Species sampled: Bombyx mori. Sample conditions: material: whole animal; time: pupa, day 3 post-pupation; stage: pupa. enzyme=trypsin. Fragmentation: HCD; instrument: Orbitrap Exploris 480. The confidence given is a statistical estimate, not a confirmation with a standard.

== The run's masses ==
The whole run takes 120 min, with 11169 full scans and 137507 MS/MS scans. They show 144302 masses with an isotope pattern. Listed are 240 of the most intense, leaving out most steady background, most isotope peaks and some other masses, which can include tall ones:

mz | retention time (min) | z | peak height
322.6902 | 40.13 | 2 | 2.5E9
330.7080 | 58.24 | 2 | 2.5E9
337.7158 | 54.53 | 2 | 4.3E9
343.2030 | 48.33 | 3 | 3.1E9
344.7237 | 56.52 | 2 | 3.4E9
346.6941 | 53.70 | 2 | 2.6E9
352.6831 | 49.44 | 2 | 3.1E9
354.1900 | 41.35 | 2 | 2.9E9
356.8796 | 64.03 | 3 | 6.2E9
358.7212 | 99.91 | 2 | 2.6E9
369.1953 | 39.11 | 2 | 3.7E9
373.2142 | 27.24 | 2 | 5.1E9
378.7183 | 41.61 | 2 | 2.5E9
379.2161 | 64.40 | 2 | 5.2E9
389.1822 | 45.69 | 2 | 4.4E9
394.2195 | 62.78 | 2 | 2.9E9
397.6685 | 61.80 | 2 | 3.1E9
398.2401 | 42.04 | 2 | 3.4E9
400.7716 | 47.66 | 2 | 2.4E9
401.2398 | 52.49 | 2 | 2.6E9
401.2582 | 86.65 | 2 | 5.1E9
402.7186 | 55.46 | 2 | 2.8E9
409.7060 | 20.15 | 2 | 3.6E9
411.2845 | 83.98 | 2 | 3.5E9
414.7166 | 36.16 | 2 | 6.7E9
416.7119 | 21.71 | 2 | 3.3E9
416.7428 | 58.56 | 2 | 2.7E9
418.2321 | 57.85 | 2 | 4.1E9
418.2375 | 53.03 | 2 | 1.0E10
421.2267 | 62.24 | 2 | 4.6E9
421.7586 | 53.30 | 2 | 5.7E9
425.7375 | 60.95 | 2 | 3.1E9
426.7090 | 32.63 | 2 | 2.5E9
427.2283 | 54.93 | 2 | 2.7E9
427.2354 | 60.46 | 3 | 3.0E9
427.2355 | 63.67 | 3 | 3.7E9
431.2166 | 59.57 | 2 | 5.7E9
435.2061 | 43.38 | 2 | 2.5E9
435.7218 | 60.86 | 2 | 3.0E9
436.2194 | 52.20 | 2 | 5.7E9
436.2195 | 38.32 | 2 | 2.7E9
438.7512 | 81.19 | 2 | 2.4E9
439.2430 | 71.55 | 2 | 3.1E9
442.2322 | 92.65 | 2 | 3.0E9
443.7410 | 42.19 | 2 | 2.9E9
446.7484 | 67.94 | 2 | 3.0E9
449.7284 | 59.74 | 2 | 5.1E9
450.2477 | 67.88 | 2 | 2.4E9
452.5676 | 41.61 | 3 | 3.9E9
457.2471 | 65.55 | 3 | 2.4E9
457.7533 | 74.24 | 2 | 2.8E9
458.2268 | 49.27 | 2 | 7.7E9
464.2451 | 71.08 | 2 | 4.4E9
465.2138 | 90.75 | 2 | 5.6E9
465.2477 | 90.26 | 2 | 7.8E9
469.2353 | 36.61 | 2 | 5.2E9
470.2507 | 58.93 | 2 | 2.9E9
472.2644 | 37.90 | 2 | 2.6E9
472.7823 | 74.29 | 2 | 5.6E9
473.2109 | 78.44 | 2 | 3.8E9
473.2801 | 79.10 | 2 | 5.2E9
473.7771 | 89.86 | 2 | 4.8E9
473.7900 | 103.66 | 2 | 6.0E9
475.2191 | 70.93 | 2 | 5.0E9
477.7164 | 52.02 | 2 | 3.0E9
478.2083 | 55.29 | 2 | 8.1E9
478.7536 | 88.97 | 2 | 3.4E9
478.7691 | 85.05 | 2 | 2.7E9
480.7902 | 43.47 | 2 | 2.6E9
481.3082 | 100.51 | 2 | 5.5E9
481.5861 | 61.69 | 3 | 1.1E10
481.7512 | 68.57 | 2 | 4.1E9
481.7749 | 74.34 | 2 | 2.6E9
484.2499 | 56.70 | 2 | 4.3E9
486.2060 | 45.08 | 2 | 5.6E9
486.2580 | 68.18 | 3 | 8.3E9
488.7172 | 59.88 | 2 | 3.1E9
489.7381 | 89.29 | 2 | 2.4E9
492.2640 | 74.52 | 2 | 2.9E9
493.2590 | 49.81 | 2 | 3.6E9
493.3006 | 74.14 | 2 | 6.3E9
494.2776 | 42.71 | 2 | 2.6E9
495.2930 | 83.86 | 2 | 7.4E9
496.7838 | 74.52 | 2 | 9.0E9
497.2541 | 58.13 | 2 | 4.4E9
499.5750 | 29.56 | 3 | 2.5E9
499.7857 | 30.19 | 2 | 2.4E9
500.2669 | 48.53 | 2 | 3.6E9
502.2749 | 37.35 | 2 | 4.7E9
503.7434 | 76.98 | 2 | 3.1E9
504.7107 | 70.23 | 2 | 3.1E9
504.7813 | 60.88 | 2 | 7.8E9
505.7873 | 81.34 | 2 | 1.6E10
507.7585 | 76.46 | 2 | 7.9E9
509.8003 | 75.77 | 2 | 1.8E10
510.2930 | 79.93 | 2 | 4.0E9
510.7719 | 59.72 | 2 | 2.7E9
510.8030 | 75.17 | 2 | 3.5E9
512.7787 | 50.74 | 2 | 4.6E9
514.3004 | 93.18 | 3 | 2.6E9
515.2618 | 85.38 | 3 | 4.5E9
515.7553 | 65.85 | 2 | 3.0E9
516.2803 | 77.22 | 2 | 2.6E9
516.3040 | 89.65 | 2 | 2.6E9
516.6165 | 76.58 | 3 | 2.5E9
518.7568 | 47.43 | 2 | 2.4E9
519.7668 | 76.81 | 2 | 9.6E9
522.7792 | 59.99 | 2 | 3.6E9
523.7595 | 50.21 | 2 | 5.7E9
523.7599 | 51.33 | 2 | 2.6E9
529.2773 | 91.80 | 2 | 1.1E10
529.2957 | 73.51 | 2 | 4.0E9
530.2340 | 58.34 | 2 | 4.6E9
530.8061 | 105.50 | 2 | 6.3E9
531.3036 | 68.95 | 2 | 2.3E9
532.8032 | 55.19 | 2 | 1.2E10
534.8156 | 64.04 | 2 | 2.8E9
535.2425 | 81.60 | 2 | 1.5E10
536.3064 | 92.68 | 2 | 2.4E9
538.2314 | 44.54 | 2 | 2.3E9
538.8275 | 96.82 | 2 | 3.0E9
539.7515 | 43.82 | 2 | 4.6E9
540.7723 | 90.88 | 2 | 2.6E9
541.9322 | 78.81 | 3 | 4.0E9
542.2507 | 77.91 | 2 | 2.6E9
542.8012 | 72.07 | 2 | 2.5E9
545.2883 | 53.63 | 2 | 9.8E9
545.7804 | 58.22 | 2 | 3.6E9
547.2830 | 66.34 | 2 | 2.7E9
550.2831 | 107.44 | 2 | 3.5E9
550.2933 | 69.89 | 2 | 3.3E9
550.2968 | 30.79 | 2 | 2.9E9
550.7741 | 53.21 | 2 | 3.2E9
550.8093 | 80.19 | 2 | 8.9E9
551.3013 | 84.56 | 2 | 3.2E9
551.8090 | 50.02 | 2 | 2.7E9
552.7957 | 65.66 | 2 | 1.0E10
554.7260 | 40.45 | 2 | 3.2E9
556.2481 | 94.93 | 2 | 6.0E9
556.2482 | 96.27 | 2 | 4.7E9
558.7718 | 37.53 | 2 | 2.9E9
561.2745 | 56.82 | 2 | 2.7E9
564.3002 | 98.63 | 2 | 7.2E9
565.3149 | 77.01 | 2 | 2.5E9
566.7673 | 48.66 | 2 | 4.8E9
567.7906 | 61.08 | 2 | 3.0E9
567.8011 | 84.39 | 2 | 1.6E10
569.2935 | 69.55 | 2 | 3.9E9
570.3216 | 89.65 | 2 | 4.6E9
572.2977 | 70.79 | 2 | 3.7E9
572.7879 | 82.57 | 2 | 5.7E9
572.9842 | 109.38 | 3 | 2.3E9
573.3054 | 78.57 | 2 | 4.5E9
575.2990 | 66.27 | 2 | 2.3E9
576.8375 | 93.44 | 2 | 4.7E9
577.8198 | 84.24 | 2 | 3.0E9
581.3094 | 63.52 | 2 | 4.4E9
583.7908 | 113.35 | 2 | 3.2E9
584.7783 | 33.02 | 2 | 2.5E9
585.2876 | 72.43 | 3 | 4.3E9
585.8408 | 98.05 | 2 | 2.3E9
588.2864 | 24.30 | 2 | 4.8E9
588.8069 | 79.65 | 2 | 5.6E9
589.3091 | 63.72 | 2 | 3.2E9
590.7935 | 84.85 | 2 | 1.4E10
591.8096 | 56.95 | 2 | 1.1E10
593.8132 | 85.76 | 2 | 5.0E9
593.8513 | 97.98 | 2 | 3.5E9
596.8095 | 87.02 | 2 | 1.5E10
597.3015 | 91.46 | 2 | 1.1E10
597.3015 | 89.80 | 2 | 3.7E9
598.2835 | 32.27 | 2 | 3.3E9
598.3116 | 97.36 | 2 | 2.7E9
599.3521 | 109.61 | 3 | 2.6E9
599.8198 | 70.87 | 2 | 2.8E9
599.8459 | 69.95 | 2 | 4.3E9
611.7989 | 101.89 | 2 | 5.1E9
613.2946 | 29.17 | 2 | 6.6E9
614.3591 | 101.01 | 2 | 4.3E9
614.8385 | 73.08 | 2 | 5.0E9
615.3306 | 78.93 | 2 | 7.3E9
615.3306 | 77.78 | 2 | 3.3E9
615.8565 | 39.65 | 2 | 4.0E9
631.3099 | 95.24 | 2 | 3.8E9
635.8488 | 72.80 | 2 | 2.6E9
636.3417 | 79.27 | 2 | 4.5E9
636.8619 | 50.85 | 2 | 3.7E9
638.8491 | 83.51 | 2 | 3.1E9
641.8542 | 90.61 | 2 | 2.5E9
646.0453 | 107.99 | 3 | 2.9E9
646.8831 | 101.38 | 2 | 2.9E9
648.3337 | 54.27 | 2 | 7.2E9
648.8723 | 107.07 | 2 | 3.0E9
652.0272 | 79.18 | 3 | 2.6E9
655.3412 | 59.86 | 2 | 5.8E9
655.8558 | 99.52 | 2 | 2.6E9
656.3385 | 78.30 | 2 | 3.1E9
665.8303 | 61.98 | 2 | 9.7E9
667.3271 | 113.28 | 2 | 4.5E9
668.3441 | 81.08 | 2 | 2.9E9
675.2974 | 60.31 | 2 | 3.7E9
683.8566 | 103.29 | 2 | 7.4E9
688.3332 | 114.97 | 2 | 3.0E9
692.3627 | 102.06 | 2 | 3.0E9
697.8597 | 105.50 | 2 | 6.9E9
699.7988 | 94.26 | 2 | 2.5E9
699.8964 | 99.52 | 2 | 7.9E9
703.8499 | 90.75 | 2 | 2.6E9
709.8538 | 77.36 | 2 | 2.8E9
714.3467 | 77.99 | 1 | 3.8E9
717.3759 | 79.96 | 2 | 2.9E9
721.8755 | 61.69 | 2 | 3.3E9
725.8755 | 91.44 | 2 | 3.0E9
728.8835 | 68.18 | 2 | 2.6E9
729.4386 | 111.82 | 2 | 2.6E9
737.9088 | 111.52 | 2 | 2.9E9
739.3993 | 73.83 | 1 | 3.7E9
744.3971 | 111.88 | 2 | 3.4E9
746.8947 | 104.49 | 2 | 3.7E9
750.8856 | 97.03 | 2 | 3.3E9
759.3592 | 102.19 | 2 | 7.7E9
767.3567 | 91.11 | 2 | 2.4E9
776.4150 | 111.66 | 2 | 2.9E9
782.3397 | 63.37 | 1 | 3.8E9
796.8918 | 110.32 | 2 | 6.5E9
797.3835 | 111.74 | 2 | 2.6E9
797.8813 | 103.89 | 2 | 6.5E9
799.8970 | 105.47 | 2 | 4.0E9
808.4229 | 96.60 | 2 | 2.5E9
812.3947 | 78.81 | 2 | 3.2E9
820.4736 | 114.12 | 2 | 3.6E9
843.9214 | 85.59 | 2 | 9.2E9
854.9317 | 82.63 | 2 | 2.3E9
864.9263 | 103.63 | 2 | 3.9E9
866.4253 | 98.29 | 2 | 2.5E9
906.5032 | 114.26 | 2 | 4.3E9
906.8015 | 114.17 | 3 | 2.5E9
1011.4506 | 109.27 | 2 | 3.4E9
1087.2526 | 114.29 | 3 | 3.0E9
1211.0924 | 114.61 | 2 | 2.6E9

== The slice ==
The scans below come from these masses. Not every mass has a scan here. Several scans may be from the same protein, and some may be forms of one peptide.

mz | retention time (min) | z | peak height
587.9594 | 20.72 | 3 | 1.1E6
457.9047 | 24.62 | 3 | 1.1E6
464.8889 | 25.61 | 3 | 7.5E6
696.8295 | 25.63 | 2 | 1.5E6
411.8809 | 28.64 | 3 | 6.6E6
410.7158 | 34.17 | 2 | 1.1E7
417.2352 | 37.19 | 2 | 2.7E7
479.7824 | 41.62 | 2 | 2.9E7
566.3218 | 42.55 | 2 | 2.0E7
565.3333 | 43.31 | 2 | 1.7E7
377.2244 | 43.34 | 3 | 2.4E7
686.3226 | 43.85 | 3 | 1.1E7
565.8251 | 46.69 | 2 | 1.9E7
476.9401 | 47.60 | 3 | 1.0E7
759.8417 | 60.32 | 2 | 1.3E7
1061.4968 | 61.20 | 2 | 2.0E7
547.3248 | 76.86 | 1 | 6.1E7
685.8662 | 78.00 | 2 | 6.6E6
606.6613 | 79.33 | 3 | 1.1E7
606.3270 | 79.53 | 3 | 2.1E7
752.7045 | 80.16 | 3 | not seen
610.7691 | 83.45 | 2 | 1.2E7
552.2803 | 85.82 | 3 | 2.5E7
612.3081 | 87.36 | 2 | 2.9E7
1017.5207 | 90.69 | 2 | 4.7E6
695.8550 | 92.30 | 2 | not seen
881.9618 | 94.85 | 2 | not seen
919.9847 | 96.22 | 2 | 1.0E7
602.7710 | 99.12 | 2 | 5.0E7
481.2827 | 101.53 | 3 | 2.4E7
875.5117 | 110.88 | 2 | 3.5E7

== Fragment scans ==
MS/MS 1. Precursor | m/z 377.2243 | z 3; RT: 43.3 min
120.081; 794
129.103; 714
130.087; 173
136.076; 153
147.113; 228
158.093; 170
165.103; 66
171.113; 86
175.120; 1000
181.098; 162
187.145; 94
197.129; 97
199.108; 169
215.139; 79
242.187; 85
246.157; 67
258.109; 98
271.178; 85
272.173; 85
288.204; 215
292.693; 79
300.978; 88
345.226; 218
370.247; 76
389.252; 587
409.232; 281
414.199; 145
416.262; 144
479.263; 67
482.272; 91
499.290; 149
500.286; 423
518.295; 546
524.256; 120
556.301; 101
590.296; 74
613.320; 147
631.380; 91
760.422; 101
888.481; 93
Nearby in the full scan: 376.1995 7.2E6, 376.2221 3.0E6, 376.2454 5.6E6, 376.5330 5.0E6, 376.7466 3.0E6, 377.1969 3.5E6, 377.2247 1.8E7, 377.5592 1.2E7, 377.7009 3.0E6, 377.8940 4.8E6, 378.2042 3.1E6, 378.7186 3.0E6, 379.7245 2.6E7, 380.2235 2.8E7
Best candidate: LKQELETLR (firm)
Annotated peaks: y1-NH3 158.093, y1 175.120, TL-CO internal 187.145, TL-H2O internal 197.129, TL internal 215.139, b2 242.187, QE internal 258.109, y2-NH3 271.178, y2 288.204, b3 370.247, y3 389.252, b4 499.290, y4-H2O 500.286, y4 518.295, y5 631.380, y6 760.422, y7 888.481

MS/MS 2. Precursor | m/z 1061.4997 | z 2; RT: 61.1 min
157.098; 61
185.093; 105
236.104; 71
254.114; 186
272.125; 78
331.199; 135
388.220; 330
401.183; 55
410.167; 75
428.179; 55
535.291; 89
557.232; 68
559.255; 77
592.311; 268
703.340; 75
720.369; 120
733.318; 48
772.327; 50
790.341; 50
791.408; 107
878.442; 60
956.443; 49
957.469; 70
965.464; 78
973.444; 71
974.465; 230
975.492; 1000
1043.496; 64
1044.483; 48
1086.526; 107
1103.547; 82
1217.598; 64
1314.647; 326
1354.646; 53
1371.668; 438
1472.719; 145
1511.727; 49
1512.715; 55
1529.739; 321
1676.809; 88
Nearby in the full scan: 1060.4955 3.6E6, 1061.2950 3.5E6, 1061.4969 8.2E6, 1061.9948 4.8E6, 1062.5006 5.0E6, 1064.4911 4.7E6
Best candidate: SSPSSFGTGPNQPSAQGFGPSK (firm)
Annotated peaks: SP-CO internal 157.098, SP internal 185.093, b3-H2O 254.114, b3 272.125, y3 331.199, y4 388.220, b5-H2O 428.179, y5 535.291, y6 592.311, y7-NH3 703.340, y7 720.369, b8-H2O 733.318, b9-H2O 790.341, y8 791.408, y9 878.442, y20-H2O^2 965.464, y20^2 974.465, y10 975.492, y11-NH3 1086.526, y11 1103.547, y12 1217.598, y13 1314.647, y14-NH3 1354.646, y14 1371.668, y15 1472.719, y16-H2O 1511.727, y16-NH3 1512.715, y16 1529.739, y17 1676.809

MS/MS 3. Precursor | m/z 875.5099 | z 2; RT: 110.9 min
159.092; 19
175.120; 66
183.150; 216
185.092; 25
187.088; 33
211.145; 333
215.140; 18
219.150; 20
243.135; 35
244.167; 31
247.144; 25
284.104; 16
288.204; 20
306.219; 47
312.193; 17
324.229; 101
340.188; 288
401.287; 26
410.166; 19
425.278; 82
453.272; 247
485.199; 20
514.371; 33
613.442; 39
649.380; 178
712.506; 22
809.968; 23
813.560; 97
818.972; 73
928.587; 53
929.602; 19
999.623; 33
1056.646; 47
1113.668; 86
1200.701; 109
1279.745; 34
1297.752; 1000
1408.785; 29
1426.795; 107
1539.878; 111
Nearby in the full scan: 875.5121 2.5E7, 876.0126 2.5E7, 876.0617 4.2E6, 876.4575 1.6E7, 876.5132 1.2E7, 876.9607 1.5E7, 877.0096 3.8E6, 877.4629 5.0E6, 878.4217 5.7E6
Best candidate: LPLEPSGGADTVVLLIR (firm)
Annotated peaks: y1 175.120, a2 183.150, PS internal 185.092, b2 211.145, LE-CO internal 215.140, LE internal 243.135, y2 288.204, b3-H2O 306.219, b3 324.229, PLE internal 340.188, y3 401.287, a4 425.278, b4 453.272, PSGGAD internal 485.199, y4 514.371, y5 613.442, y13^2 649.380, y6 712.506, y16-H2O^2 809.968, y7 813.560, y16^2 818.972, y8 928.587, y9 999.623, y10 1056.646, y11 1113.668, y12 1200.701, y13-H2O 1279.745, y13 1297.752, y14-H2O 1408.785, y14 1426.795, y15 1539.878

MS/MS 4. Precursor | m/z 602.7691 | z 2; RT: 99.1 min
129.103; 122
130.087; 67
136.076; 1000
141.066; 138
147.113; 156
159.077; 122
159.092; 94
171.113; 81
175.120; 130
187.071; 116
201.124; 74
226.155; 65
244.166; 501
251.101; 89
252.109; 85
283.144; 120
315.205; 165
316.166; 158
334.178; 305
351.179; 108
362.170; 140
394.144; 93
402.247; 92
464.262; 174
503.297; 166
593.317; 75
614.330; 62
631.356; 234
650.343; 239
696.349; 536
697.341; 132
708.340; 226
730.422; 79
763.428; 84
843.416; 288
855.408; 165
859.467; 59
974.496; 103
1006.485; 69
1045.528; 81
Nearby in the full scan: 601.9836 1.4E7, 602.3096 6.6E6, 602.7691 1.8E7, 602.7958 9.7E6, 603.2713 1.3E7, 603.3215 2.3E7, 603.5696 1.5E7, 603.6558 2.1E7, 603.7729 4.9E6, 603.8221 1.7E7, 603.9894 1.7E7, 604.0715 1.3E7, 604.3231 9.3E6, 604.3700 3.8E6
Best candidate: ADYFDMFAPK (firm)
Annotated peaks: y1-H2O 129.103, y1-NH3 130.087, imm(Y) 136.076, y1 147.113, a2 159.077, b2 187.071, y2-H2O 226.155, y2 244.166, y3 315.205, FAP internal 316.166, FDM internal 394.144, y5 593.317, y6 708.340, y7 855.408

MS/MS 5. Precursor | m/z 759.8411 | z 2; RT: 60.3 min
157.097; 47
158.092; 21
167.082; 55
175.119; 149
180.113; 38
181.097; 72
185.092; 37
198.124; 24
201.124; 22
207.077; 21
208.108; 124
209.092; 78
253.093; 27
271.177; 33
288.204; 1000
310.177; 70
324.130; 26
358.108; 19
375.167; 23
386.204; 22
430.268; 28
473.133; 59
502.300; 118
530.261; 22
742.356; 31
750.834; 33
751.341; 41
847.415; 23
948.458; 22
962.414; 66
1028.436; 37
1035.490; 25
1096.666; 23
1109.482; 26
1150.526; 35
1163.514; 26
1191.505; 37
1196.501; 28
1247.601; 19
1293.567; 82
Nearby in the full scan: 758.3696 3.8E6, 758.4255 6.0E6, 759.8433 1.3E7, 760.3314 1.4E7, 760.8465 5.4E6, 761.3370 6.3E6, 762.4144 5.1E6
Best candidate: QPPSFSSEEGYKY (firm)
Annotated peaks: a2 198.124, b2-H2O 208.108, b2-NH3 209.092, y2 310.177, y4 530.261, parent-H2O^2 750.834, parent-H2O^2 isotope 751.341, y8 962.414, b10-H2O 1028.436, y9 1109.482, b11-H2O 1191.505, y11 1293.567

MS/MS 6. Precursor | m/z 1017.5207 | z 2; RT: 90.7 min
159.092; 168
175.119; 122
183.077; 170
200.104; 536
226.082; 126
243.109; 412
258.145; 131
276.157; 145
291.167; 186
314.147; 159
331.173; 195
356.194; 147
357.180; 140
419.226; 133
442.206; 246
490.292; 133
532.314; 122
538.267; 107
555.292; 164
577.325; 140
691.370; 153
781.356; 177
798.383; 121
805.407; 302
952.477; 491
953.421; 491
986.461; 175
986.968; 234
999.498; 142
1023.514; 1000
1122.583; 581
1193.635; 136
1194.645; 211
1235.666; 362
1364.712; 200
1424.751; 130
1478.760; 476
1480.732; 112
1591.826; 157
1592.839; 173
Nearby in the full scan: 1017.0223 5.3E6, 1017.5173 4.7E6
Best candidate: AQNQLNELVAFNNSTIEK as its M+1 isotope (firm)
Annotated peaks: b2-NH3 183.077, b2 200.104, QN internal 243.109, y2-H2O 258.145, y2 276.157, b3 314.147, NQL internal 356.194, LNE internal 357.180, b4 442.206, y4 490.292, b5-NH3 538.267, b5 555.292, y5 577.325, y6 691.370, b7-NH3 781.356, b7 798.383, y7 805.407, y8 952.477, y9 1023.514, y10 1122.583, y11 1235.666, y12 1364.712, y13 1478.760, y14 1591.826, y14 isotope 1592.839

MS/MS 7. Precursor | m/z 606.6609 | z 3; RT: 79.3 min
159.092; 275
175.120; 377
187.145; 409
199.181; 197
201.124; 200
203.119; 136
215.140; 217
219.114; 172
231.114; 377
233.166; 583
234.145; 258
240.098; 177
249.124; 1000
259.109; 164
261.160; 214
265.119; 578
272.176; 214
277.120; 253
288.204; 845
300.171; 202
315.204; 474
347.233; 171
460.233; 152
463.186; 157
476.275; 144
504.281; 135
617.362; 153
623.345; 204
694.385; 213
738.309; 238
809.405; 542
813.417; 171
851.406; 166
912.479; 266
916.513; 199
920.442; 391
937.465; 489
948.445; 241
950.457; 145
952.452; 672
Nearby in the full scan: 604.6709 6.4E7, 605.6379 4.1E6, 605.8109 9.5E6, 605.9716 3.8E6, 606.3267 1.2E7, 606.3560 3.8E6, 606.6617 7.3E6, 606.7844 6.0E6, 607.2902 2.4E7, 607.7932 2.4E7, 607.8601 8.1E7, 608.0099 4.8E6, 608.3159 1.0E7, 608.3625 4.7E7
Best candidate: LTDEISNKDALLTDIR as its M+1 isotope (good)
Annotated peaks: y1 175.120, a2 187.145, b2 215.140, y2 288.204, y4 504.281, y5 617.362, y11^2 623.345, b15-NH3^2 813.417, y8 916.513

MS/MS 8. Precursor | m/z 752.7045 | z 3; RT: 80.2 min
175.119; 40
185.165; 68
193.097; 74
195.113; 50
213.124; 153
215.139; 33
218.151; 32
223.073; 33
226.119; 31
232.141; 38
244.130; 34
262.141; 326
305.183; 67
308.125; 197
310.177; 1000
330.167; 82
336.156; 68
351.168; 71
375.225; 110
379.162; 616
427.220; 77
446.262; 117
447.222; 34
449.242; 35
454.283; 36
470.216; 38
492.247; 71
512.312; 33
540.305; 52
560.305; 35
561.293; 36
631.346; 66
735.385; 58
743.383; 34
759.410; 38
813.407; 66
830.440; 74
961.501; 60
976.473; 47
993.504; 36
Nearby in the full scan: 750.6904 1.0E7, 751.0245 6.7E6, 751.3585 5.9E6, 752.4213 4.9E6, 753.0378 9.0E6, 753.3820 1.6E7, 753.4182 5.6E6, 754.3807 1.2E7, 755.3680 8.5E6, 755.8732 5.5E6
Best candidate: FNAHPVFYQGTYAQALNDAK as its M+1 isotope (good)
Annotated peaks: y2 218.151, y4 447.222, b4 470.216, y5 560.305, y6 631.346, y7 759.410, b7 813.407, y8 830.440, b8 976.473, y9 993.504

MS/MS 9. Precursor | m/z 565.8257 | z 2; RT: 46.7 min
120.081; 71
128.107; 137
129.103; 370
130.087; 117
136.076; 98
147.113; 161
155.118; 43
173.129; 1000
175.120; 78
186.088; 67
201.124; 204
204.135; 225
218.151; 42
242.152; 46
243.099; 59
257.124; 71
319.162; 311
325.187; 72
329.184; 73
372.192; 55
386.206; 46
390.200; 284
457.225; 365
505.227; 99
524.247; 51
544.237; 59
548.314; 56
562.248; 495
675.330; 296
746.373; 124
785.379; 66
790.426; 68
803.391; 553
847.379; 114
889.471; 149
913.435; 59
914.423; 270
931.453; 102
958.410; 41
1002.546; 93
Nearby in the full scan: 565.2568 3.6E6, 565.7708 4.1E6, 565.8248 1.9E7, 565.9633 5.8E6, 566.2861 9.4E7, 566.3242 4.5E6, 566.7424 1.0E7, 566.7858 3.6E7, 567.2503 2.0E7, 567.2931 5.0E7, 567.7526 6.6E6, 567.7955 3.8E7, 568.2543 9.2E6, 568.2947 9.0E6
Best candidate: KLNEELGSLK (tentative); KLEQEVSGLK (speculative)
Annotated peaks, taking the likeliest candidate: y1-H2O 129.103, y1-NH3 130.087, y1 147.113, y8 889.471, y9 1002.546

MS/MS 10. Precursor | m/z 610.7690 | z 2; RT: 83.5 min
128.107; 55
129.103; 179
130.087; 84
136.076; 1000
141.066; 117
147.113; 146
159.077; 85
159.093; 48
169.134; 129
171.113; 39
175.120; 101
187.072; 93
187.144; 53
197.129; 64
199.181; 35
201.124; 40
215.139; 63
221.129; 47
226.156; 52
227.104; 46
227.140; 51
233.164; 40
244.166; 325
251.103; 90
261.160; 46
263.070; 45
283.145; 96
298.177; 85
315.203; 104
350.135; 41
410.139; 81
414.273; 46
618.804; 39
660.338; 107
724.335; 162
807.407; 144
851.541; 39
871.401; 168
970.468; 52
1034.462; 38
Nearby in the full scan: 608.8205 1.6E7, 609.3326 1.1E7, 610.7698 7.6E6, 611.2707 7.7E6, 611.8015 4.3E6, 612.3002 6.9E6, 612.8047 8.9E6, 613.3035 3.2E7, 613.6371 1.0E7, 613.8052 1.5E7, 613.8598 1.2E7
Against scan 4, the neutral mass is about 16.00 Da heavier. The peaks in common include that scan's b2, y1, y2 and y3. Shifted by that mass: that scan's y6 to 724.335, y7 to 871.401.
Best candidate: ADYFDM[Oxidation]FAPK (firm)
Annotated peaks: y1-H2O 129.103, y1-NH3 130.087, imm(Y) 136.076, y1 147.113, a2 159.077, b2 187.072, y2-H2O 226.156, y2-NH3 227.140, y2 244.166, DM[Oxidation] internal 263.070, y3-NH3 298.177, y3 315.203, b3 350.135, FDM[Oxidation] internal 410.139, y6-CH4SO 660.338, y6 724.335, y7-CH4SO 807.407, y7 871.401, y8-CH4SO 970.468, y8 1034.462

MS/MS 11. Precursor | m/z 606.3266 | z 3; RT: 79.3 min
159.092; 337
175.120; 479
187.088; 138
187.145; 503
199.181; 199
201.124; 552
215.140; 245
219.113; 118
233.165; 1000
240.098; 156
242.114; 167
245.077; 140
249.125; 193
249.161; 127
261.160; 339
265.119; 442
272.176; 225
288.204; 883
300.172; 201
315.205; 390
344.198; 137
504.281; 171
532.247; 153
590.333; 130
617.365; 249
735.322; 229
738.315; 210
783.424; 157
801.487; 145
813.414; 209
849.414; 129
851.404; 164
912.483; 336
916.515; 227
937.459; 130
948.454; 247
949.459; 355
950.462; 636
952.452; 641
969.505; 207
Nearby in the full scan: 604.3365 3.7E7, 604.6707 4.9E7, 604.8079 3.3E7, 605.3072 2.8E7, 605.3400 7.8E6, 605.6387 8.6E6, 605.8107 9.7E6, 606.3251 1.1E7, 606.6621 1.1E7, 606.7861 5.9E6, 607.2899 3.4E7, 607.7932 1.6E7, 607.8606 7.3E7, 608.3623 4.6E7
Best candidate: LTDEISNKDALLTDIR (good)
Annotated peaks: y1 175.120, a2 187.145, b2 215.140, y2 288.204, y4 504.281, y5 617.365, y7 801.487, b15-NH3^2 813.414, y8 916.515

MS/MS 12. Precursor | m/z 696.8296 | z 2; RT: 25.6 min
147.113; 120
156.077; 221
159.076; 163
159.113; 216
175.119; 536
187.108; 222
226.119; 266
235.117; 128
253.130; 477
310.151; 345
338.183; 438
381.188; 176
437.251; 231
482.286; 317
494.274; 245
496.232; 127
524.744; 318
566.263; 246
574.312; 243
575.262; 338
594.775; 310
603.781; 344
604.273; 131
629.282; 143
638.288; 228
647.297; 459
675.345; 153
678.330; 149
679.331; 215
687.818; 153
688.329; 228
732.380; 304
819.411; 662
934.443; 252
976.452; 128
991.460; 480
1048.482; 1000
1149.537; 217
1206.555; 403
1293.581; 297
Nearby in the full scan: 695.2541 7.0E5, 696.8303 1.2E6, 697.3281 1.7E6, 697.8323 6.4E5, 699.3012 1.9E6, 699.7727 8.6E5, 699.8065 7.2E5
Best candidate: VSGTGGDSGTHVYR (firm)
Annotated peaks: GT internal 159.076, a2 159.113, y1 175.119, b2 187.108, b3-H2O 226.119, y2 338.183, y3 437.251, y9^2 496.232, y10^2 524.744, y11-H2O^2 566.263, y4 574.312, y11^2 575.262, y12-H2O^2 594.775, y12^2 603.781, y13-H2O^2 638.288, y13^2 647.297, parent-H2O^2 687.818, y6 732.380, y7 819.411, y8 934.443, y9 991.460, y10 1048.482, y11 1149.537, y12 1206.555, y13 1293.581

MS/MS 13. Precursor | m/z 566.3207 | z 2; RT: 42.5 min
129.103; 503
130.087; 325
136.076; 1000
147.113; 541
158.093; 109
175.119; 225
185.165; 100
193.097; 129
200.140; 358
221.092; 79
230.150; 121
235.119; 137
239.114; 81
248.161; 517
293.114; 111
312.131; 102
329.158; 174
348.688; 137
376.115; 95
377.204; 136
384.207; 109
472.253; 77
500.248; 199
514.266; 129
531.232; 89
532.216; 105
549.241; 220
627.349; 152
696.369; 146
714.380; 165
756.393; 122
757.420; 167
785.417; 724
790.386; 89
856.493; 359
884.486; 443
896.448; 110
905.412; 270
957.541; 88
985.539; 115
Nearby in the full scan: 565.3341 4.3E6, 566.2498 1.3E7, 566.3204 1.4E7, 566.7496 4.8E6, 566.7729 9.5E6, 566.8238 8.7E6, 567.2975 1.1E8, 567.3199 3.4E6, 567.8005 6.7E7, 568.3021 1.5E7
Best candidate: RVEDLTAVTK (firm)
Annotated peaks: y1-H2O 129.103, y1-NH3 130.087, y1 147.113, y2-H2O 230.150, y2 248.161, b6-H2O^2 348.688, b7-H2O^2 384.207, a4 472.253, b4 500.248, b6-H2O 696.369, b6 714.380, a7 757.420, b7 785.417, a8 856.493, b8 884.486, a9 957.541, b9 985.539

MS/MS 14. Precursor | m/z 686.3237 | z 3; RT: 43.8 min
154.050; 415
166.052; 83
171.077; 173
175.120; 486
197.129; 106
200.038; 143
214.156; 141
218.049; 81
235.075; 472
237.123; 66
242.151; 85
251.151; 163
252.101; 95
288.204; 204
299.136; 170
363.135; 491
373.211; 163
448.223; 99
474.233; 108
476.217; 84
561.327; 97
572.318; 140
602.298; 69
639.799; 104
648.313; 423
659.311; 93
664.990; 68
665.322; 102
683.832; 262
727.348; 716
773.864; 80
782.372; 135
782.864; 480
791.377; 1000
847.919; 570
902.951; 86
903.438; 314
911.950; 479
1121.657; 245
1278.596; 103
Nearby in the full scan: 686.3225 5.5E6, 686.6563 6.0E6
Best candidate: SM[Oxidation]QIQSAPYQYNRPSDR (firm)
Annotated peaks: b2-CH4SO 171.077, y1 175.120, QI-CO internal 214.156, b2 235.075, QI internal 242.151, b3-CH4SO 299.136, b3 363.135, a4 448.223, y4 474.233, b4 476.217, y10-NH3^2 639.799, y10^2 648.313, parent-CH4SO^3 664.990, parent-CH4SO^3 isotope 665.322, y11^2 683.832, y12^2 727.348, y13-H2O^2 782.372, y13-NH3^2 782.864, y13^2 791.377, y14^2 847.919, y15-H2O^2 902.951, y15-NH3^2 903.438, y15^2 911.950, y10-NH3 1278.596

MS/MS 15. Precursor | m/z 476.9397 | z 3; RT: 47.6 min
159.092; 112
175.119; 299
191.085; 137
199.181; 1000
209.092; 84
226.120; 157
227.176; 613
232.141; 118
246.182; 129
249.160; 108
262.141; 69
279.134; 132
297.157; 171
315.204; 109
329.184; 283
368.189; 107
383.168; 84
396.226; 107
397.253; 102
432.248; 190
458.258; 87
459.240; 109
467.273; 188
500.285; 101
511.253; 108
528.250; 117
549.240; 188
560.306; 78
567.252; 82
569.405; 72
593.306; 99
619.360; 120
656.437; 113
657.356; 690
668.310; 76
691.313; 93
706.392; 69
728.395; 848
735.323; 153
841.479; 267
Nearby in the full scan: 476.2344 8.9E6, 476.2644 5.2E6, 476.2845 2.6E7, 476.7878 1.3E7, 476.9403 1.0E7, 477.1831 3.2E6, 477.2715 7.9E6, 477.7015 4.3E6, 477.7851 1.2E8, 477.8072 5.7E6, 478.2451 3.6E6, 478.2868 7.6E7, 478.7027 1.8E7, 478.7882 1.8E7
Best candidate: LIDKQNEIQSLK (tentative); RKLPSNGGALYPR (speculative)
Annotated peaks, taking the likeliest candidate: a2 199.181, b2 227.176, IQS internal 329.184, y4-NH3 458.258, y10-NH3^2 593.306
Another precursor seems to contribute: ILAPQAVDK [z=2] - y2 262.141, y4 432.248, y5 560.306, y6 657.356, y7 728.395, y8 841.479

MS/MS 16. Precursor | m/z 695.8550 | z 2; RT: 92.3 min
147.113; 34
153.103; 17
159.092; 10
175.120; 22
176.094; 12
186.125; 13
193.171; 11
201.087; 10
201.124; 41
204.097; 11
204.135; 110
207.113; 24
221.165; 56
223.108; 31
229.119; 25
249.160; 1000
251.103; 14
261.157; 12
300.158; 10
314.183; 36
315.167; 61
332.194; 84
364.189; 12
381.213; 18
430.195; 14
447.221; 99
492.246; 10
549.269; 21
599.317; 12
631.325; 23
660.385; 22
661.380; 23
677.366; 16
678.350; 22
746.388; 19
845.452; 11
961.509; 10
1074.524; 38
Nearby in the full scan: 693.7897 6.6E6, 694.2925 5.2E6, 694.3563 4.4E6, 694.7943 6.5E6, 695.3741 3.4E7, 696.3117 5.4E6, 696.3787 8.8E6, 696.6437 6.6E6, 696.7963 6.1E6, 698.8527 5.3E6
Best candidate: DRDVLFVNDINA (good)
Annotated peaks: y2 204.097, y3-NH3 300.158, b5 599.317, b6 746.388, b7 845.452, b9 1074.524

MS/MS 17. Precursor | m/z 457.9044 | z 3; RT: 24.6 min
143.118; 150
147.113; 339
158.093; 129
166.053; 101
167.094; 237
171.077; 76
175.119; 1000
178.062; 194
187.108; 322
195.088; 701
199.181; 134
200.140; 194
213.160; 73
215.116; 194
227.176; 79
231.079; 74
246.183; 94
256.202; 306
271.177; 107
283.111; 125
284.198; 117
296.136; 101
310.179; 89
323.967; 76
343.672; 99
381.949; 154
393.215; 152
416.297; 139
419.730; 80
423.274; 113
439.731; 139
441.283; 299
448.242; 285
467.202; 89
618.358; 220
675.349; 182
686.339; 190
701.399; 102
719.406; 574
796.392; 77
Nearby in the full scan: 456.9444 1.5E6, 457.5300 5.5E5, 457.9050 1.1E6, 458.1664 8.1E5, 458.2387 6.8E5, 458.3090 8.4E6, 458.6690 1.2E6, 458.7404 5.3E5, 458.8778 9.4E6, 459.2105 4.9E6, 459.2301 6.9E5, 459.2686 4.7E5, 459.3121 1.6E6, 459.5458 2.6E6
Best candidate: QQNNLVEENRK (speculative)
Annotated peaks: y1 147.113, b4-H2O 467.202, y5 675.349

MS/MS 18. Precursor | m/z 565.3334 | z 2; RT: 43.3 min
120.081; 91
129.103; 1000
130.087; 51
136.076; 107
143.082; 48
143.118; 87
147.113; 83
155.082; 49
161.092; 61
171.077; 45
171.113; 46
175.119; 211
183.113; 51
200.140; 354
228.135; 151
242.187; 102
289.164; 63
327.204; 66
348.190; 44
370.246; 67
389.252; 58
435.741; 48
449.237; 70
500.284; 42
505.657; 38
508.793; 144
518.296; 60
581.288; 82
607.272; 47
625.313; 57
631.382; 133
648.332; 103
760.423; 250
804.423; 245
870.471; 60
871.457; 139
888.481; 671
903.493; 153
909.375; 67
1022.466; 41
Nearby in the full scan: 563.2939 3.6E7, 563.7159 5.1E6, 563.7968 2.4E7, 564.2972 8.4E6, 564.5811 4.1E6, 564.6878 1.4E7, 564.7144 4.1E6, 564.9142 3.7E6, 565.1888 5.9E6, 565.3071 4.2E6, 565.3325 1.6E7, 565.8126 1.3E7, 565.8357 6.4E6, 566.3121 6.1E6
Same neutral mass as scan 1, at another charge and at about the same time. Shared peaks include that scan's b2, b3, y1, y3, y4, y5, y6 and y7.
Best candidate: LKQELETLR (firm)
Annotated peaks: y1 175.119, b2 242.187, b3 370.246, y3 389.252, y7-H2O^2 435.741, y4-H2O 500.284, y8^2 508.793, y4 518.296, y5 631.382, y6 760.423, y7-H2O 870.471, y7-NH3 871.457, y7 888.481

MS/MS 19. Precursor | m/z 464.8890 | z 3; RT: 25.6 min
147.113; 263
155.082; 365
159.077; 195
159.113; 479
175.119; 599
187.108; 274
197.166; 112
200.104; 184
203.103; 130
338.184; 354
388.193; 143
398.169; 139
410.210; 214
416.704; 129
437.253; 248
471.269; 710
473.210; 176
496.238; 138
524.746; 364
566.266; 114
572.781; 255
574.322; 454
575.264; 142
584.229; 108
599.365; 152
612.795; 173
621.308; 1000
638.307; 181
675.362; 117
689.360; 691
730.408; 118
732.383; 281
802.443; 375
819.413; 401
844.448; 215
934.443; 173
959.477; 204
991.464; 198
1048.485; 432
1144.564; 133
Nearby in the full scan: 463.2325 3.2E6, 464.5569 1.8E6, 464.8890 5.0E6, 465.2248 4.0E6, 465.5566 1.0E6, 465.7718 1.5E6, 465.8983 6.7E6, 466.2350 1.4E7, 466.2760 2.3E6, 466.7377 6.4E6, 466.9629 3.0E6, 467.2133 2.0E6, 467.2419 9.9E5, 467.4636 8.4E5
Same neutral mass as scan 12, at another charge and at about the same time. Recurring here: that scan's y3, y6, y7, y8, y9, y9^2, y10 and y10^2.
Best candidate: VSGTGGDSGTHVYR (firm)
Annotated peaks: GT internal 159.077, a2 159.113, y1 175.119, b2 187.108, y2 338.184, y7^2 410.210, y3 437.253, y9^2 496.238, y10^2 524.746, y11-H2O^2 566.266, y5 675.362, y6 732.383, y7 819.413, y8 934.443, y9 991.464, y10 1048.485

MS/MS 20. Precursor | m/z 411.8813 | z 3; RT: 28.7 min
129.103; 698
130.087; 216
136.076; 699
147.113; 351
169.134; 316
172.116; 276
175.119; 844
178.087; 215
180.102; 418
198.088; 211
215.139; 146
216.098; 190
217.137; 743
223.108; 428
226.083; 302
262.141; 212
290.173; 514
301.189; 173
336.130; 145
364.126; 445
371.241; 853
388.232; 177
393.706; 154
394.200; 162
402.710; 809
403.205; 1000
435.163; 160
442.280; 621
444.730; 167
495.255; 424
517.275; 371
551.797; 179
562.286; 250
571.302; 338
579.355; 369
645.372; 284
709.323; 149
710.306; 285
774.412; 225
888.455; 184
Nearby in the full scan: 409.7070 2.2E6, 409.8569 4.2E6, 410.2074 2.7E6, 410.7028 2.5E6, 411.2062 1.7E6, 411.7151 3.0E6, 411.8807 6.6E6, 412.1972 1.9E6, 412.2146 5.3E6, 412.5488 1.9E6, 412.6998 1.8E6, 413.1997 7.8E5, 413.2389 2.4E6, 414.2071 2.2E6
Best candidate: MLTNEKENVR (firm)
Annotated peaks: y1 175.119, a2 217.137, y3 388.232, y7^2 444.730, y8^2 495.255, y4 517.275, y9^2 551.797, y5 645.372, y6 774.412, y7 888.455

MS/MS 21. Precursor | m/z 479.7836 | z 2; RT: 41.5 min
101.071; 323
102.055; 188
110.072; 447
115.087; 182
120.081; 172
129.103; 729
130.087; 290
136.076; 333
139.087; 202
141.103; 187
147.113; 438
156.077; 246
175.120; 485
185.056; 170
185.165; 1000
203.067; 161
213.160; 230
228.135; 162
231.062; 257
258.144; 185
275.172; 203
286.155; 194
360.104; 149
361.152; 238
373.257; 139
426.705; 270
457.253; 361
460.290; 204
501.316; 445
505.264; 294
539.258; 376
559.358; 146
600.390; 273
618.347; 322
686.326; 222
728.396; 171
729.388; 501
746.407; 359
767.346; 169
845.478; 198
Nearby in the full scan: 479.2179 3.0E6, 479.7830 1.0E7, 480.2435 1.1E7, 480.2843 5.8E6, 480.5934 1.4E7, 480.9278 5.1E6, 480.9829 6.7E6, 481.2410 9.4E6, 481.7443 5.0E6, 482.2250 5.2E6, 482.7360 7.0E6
Best candidate: IVQLTEQK (firm)
Annotated peaks: imm(Q) 101.071, imm(E) 102.055, y1-H2O 129.103, y1-NH3 130.087, y1 147.113, a2 185.165, b2 213.160, y2-NH3 258.144, y2 275.172, y4 505.264, y5 618.347, y6-H2O 728.396, y6 746.407, y7 845.478

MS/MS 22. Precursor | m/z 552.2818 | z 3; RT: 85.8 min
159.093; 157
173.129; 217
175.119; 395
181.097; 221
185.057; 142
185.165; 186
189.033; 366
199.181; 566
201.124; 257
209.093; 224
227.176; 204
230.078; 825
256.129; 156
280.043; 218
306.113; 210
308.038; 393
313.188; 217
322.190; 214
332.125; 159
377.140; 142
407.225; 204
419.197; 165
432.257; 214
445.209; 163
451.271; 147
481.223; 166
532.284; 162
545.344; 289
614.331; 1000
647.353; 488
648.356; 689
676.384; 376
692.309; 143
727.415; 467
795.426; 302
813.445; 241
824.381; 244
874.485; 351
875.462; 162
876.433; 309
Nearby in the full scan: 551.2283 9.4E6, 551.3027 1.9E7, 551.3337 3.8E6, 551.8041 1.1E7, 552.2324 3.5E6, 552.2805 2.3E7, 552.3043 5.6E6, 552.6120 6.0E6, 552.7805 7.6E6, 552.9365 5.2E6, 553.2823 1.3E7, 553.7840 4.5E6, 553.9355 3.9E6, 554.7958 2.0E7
Best candidate: QPESASLEHMLGSLR (good)
Annotated peaks: y1 175.119, b2-NH3 209.093, y7^2 407.225, y4 432.257, b9-H2O^2 481.223, y5 545.344, y6 676.384, y7-H2O 795.426, y7 813.445, b8-H2O 824.381

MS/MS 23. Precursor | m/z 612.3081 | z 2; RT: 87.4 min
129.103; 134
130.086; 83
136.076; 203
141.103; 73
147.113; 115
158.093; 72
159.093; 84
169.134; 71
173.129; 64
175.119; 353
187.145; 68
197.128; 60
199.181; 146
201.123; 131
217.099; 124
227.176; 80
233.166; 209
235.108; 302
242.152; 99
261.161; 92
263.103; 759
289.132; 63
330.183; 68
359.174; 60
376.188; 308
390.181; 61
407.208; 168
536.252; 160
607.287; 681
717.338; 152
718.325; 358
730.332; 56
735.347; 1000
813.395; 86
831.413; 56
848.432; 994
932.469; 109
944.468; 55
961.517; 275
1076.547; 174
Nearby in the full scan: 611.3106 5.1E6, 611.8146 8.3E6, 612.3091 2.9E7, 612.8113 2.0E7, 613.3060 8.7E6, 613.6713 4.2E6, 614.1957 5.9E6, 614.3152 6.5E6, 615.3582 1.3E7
Best candidate: FDILQAETMR (firm)
Annotated peaks: y1-NH3 158.093, y1 175.119, IL-CO internal 199.181, IL internal 227.176, a2 235.108, LQ internal 242.152, b2 263.103, y2-NH3 289.132, y6-H2O^2 359.174, b3 376.188, y3-NH3 390.181, y3 407.208, y4 536.252, y5 607.287, y6-H2O 717.338, y6-NH3 718.325, y6 735.347, y7-NH3 831.413, y7 848.432, y8 961.517, y9 1076.547

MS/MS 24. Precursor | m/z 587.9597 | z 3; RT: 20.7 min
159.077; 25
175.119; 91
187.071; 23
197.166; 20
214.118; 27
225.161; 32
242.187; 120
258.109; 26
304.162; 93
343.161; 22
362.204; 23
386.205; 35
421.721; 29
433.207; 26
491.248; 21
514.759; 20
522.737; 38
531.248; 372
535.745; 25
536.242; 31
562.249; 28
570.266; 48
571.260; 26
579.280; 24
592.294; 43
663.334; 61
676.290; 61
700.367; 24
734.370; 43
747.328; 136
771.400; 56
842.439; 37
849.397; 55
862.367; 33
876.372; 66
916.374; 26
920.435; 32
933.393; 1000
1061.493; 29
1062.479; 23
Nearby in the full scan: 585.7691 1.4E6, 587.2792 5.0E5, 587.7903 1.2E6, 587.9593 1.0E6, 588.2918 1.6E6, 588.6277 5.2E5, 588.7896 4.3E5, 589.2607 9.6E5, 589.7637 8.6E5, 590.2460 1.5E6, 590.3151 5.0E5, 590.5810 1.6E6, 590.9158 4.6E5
Best candidate: KKAEGDAAAADAATENTK (firm)
Annotated peaks: y3 362.204, b8^2 386.205, b9^2 421.721, y4 491.248, b11^2 514.759, y5 592.294, y6 663.334, b7 700.367, y7 734.370, b8 771.400, b9 842.439, y8 849.397, y9 920.435

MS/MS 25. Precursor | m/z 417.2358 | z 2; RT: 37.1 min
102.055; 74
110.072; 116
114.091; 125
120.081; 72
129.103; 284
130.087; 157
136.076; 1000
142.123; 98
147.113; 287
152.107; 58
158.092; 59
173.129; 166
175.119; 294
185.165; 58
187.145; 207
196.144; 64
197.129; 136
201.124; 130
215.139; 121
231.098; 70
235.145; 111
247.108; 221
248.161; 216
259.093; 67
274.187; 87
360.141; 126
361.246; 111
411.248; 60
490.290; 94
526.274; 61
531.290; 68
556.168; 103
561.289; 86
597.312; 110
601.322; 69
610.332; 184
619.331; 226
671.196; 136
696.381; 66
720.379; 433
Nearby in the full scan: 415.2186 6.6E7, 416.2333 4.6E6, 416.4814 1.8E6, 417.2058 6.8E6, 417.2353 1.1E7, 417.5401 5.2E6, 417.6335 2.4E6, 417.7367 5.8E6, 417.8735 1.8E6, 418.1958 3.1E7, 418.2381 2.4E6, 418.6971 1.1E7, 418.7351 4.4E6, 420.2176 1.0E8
Best candidate: LTEELTK (firm)
Annotated peaks: imm(E) 102.055, y1-H2O 129.103, y1-NH3 130.087, y1 147.113, a2 187.145, b2-H2O 197.129, b2 215.139, y2 248.161, TEE internal 360.141, y3 361.246, y4 490.290, y5-H2O 601.322, y5 619.331, y6 720.379
Another precursor seems to contribute: YVGSM[Oxidation]VADVHR [z=3] - y1 175.119, y3 411.248, y4 526.274, y5 597.312, y6 696.381

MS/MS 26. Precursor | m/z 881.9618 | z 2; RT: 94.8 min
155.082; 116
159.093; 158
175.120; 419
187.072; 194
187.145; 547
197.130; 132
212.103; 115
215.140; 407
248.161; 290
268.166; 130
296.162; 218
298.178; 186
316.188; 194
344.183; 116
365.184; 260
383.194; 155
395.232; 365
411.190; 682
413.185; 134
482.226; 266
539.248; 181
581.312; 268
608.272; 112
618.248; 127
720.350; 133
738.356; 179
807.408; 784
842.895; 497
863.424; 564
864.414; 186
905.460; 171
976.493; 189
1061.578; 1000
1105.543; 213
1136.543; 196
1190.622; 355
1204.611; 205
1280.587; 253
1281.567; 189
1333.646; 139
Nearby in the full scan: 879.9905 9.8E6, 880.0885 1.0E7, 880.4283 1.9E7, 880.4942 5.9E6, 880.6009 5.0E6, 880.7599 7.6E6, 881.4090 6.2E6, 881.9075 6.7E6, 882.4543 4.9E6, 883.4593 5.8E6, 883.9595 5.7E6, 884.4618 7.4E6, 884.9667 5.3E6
Best candidate: TITLEVEASDTIENVK as its M+1 isotope (good)
Annotated peaks: a2 187.145, b2-H2O 197.130, b2 215.140, b3-H2O 298.178, b3 316.188, TLE internal 344.183, y8 905.460, y9 976.493, y10 1105.543, y11 1204.611, y12 1333.646

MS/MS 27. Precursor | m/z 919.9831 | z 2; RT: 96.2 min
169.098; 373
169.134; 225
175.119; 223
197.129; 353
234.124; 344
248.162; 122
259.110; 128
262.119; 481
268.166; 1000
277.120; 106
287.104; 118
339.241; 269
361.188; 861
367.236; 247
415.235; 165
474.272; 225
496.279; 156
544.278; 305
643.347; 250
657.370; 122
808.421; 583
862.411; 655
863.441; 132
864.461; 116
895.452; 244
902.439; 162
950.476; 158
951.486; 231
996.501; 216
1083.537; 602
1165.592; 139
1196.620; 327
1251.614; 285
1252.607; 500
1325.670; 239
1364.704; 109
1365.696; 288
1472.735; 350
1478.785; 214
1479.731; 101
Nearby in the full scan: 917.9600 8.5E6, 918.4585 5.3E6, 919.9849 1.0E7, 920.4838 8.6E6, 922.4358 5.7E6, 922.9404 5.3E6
Best candidate: VPAVFEISTSPGSATFTK (firm)
Annotated peaks: PA internal 169.098, a2 169.134, b2 197.129, y2 248.162, FE-H2O internal 259.110, b3 268.166, FE internal 277.120, a4 339.241, b4 367.236, PAVF internal 415.235, y4 496.279, PAVFE internal 544.278, b6 643.347, y8 808.421, y9 895.452, y10 996.501, y11 1083.537, y12 1196.620, y13 1325.670, y14 1472.735

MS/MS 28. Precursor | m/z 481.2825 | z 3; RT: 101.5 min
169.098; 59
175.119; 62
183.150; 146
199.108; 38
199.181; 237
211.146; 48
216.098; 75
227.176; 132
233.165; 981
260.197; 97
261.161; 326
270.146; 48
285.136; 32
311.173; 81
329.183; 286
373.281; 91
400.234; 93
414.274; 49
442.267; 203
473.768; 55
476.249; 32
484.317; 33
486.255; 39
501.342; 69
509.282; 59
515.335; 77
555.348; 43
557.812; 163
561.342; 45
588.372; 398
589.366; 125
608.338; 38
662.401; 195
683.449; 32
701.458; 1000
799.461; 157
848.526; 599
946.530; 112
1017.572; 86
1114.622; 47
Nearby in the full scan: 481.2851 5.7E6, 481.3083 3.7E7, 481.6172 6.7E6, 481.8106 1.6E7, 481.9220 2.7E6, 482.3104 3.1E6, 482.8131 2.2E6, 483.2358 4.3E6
Best candidate: ILTPAFHFNILR (firm)
Annotated peaks: y1 175.119, a2 199.181, b2 227.176, TPA internal 270.146, y6^2 400.234, y7^2 473.768, y8^2 509.282, y4 515.335, y9^2 557.812, y10^2 608.338, y5 662.401, y6 799.461, y7 946.530, y8 1017.572, y9 1114.622

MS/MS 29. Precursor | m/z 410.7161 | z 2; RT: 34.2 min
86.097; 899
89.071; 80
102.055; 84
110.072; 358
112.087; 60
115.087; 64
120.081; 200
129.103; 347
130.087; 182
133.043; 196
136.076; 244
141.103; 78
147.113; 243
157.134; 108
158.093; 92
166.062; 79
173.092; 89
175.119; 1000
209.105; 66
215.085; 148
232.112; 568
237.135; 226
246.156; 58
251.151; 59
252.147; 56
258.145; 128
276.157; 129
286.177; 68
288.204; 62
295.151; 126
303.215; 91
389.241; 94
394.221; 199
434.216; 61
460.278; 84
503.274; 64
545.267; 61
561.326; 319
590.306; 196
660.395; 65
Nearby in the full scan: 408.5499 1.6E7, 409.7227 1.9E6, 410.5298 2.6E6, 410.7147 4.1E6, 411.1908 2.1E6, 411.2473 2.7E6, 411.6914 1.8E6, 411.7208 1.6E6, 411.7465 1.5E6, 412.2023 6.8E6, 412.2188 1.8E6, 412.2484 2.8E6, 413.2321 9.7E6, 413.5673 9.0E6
Best candidate: C[Carbamidomethyl]VTALEK (firm)
Annotated peaks: imm(L/I) 86.097, imm(E) 102.055, y1-H2O 129.103, y1-NH3 130.087, a1 133.043, y1 147.113, TA internal 173.092, a2 232.112, y2-H2O 258.145, y2 276.157, TAL internal 286.177, y3 389.241, y4 460.278, y5 561.326, y6 660.395

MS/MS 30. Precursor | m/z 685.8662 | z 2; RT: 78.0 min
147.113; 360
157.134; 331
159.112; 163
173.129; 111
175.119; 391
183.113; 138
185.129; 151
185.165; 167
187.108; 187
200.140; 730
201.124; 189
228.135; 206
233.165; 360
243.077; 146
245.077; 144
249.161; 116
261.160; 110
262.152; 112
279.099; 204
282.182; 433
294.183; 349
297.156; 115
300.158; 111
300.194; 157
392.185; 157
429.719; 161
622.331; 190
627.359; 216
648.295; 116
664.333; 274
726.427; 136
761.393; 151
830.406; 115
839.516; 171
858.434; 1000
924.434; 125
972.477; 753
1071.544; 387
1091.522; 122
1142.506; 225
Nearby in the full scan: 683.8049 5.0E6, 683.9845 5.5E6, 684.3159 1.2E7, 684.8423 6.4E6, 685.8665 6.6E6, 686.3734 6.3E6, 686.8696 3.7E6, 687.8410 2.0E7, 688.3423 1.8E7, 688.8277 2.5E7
Best candidate: VSIVNPLEQESR (firm)
Annotated peaks: a2 159.112, SI-CO internal 173.129, y1 175.119, SI-H2O internal 183.113, b2 187.108, SI internal 201.124, y2 262.152, b3-H2O 282.182, b3 300.194, y7^2 429.719, y5 648.295, y7 858.434, y8 972.477, y9 1071.544

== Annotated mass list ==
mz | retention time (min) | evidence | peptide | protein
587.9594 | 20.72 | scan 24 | KKAEGDAAAADAATENTK | Nucleoprotein TPR (A0A8R2R108)
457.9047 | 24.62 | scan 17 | QQNNLVEENRK (only a guess) | Nucleoprotein TPR (A0A8R2R108), if the peptide is right
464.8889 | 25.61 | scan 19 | VSGTGGDSGTHVYR | LIM zinc-binding domain-containing protein (A0A8R2DQJ8)
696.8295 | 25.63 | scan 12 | VSGTGGDSGTHVYR | LIM zinc-binding domain-containing protein (A0A8R2DQJ8)
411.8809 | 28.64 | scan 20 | MLTNEKENVR | Nucleoprotein TPR (A0A8R2R108)
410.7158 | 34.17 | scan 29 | C[Carbamidomethyl]VTALEK | LIM zinc-binding domain-containing protein (A0A8R2DQJ8)
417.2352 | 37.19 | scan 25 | LTEELTK | Nucleoprotein TPR (A0A8R2R108)
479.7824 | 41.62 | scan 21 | IVQLTEQK | Nucleoprotein TPR (A0A8R2R108)
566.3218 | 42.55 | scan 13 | RVEDLTAVTK | Nucleoprotein TPR (A0A8R2R108)
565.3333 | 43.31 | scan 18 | LKQELETLR | Nucleoprotein TPR (A0A8R2R108)
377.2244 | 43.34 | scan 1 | LKQELETLR | Nucleoprotein TPR (A0A8R2R108)
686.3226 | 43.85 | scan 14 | SM[Oxidation]QIQSAPYQYNRPSDR | BmorCPR12
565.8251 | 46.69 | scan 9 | KLNEELGSLK (uncertain) | Nucleoprotein TPR (A0A8R2R108), if the peptide is right
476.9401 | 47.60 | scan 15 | LIDKQNEIQSLK (only a guess) | Nucleoprotein TPR (A0A8R2R108), if the peptide is right
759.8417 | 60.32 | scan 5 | QPPSFSSEEGYKY | BmorCPR12
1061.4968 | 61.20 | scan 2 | SSPSSFGTGPNQPSAQGFGPSK | BmorCPR12
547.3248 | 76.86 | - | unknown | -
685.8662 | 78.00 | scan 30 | VSIVNPLEQESR | Calponin-homology (CH) domain-containing protein (A0A8R2QZP8)
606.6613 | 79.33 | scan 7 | LTDEISNKDALLTDIR as its M+1 isotope | Nucleoprotein TPR (A0A8R2R108)
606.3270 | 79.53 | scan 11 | LTDEISNKDALLTDIR | Nucleoprotein TPR (A0A8R2R108)
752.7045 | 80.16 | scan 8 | FNAHPVFYQGTYAQALNDAK as its M+1 isotope | UBX domain-containing protein (A0A8R1WNE8)
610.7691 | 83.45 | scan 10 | ADYFDM[Oxidation]FAPK | LIM zinc-binding domain-containing protein (A0A8R2DQJ8)
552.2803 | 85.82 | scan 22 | QPESASLEHMLGSLR | LIM zinc-binding domain-containing protein (A0A8R2DQJ8)
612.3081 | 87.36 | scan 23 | FDILQAETMR | Nucleoprotein TPR (A0A8R2R108)
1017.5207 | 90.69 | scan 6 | AQNQLNELVAFNNSTIEK as its M+1 isotope | Nucleoprotein TPR (A0A8R2R108)
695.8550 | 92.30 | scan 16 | DRDVLFVNDINA | UBX domain-containing protein (A0A8R1WNE8)
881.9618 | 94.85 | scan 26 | TITLEVEASDTIENVK as its M+1 isotope | UBI3
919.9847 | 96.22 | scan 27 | VPAVFEISTSPGSATFTK | Calponin-homology (CH) domain-containing protein (A0A8R2QZP8)
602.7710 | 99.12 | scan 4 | ADYFDMFAPK | LIM zinc-binding domain-containing protein (A0A8R2DQJ8)
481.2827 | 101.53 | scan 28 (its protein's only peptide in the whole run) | ILTPAFHFNILR | CYP4M5 (rests on one peptide)
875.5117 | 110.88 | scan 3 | LPLEPSGGADTVVLLIR | UBX domain-containing protein (A0A8R1WNE8)

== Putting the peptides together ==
- Scans 1, 6, 7, 11, 13, 18, 20, 21, 23, 24 and 25: 9 peptides of Nucleoprotein TPR (A0A8R2R108). These scans cover residues 1112-1129, 1231-1240, 1306-1315, 1384-1393, 1444-1450, 1465-1480, 1509-1526, 1549-1557 and 1578-1585 of its 2215 residues. Scans 9, 15 and 17 may belong here too.
- Scans 2, 5 and 14: 3 peptides of Putative cuticle protein (BmorCPR12, C0H6K3). These scans cover residues 491-512, 581-597 and 625-637 of its 637 residues.
- Scans 3, 8 and 16: 3 peptides of UBX domain-containing protein (101739090, A0A8R1WNE8). These scans cover residues 148-167, 350-366 and 425-436 of its 436 residues.
- Scans 4, 10, 12, 19, 22 and 29: 4 peptides of LIM zinc-binding domain-containing protein (A0A8R2DQJ8). These scans cover residues 323-336, 351-365, 451-457 and 489-498 of its 614 residues.
- Scans 27 and 30: 2 peptides of Calponin-homology (CH) domain-containing protein (A0A8R2QZP8). These scans cover residues 409-420 and 1115-1132 of its 2872 residues.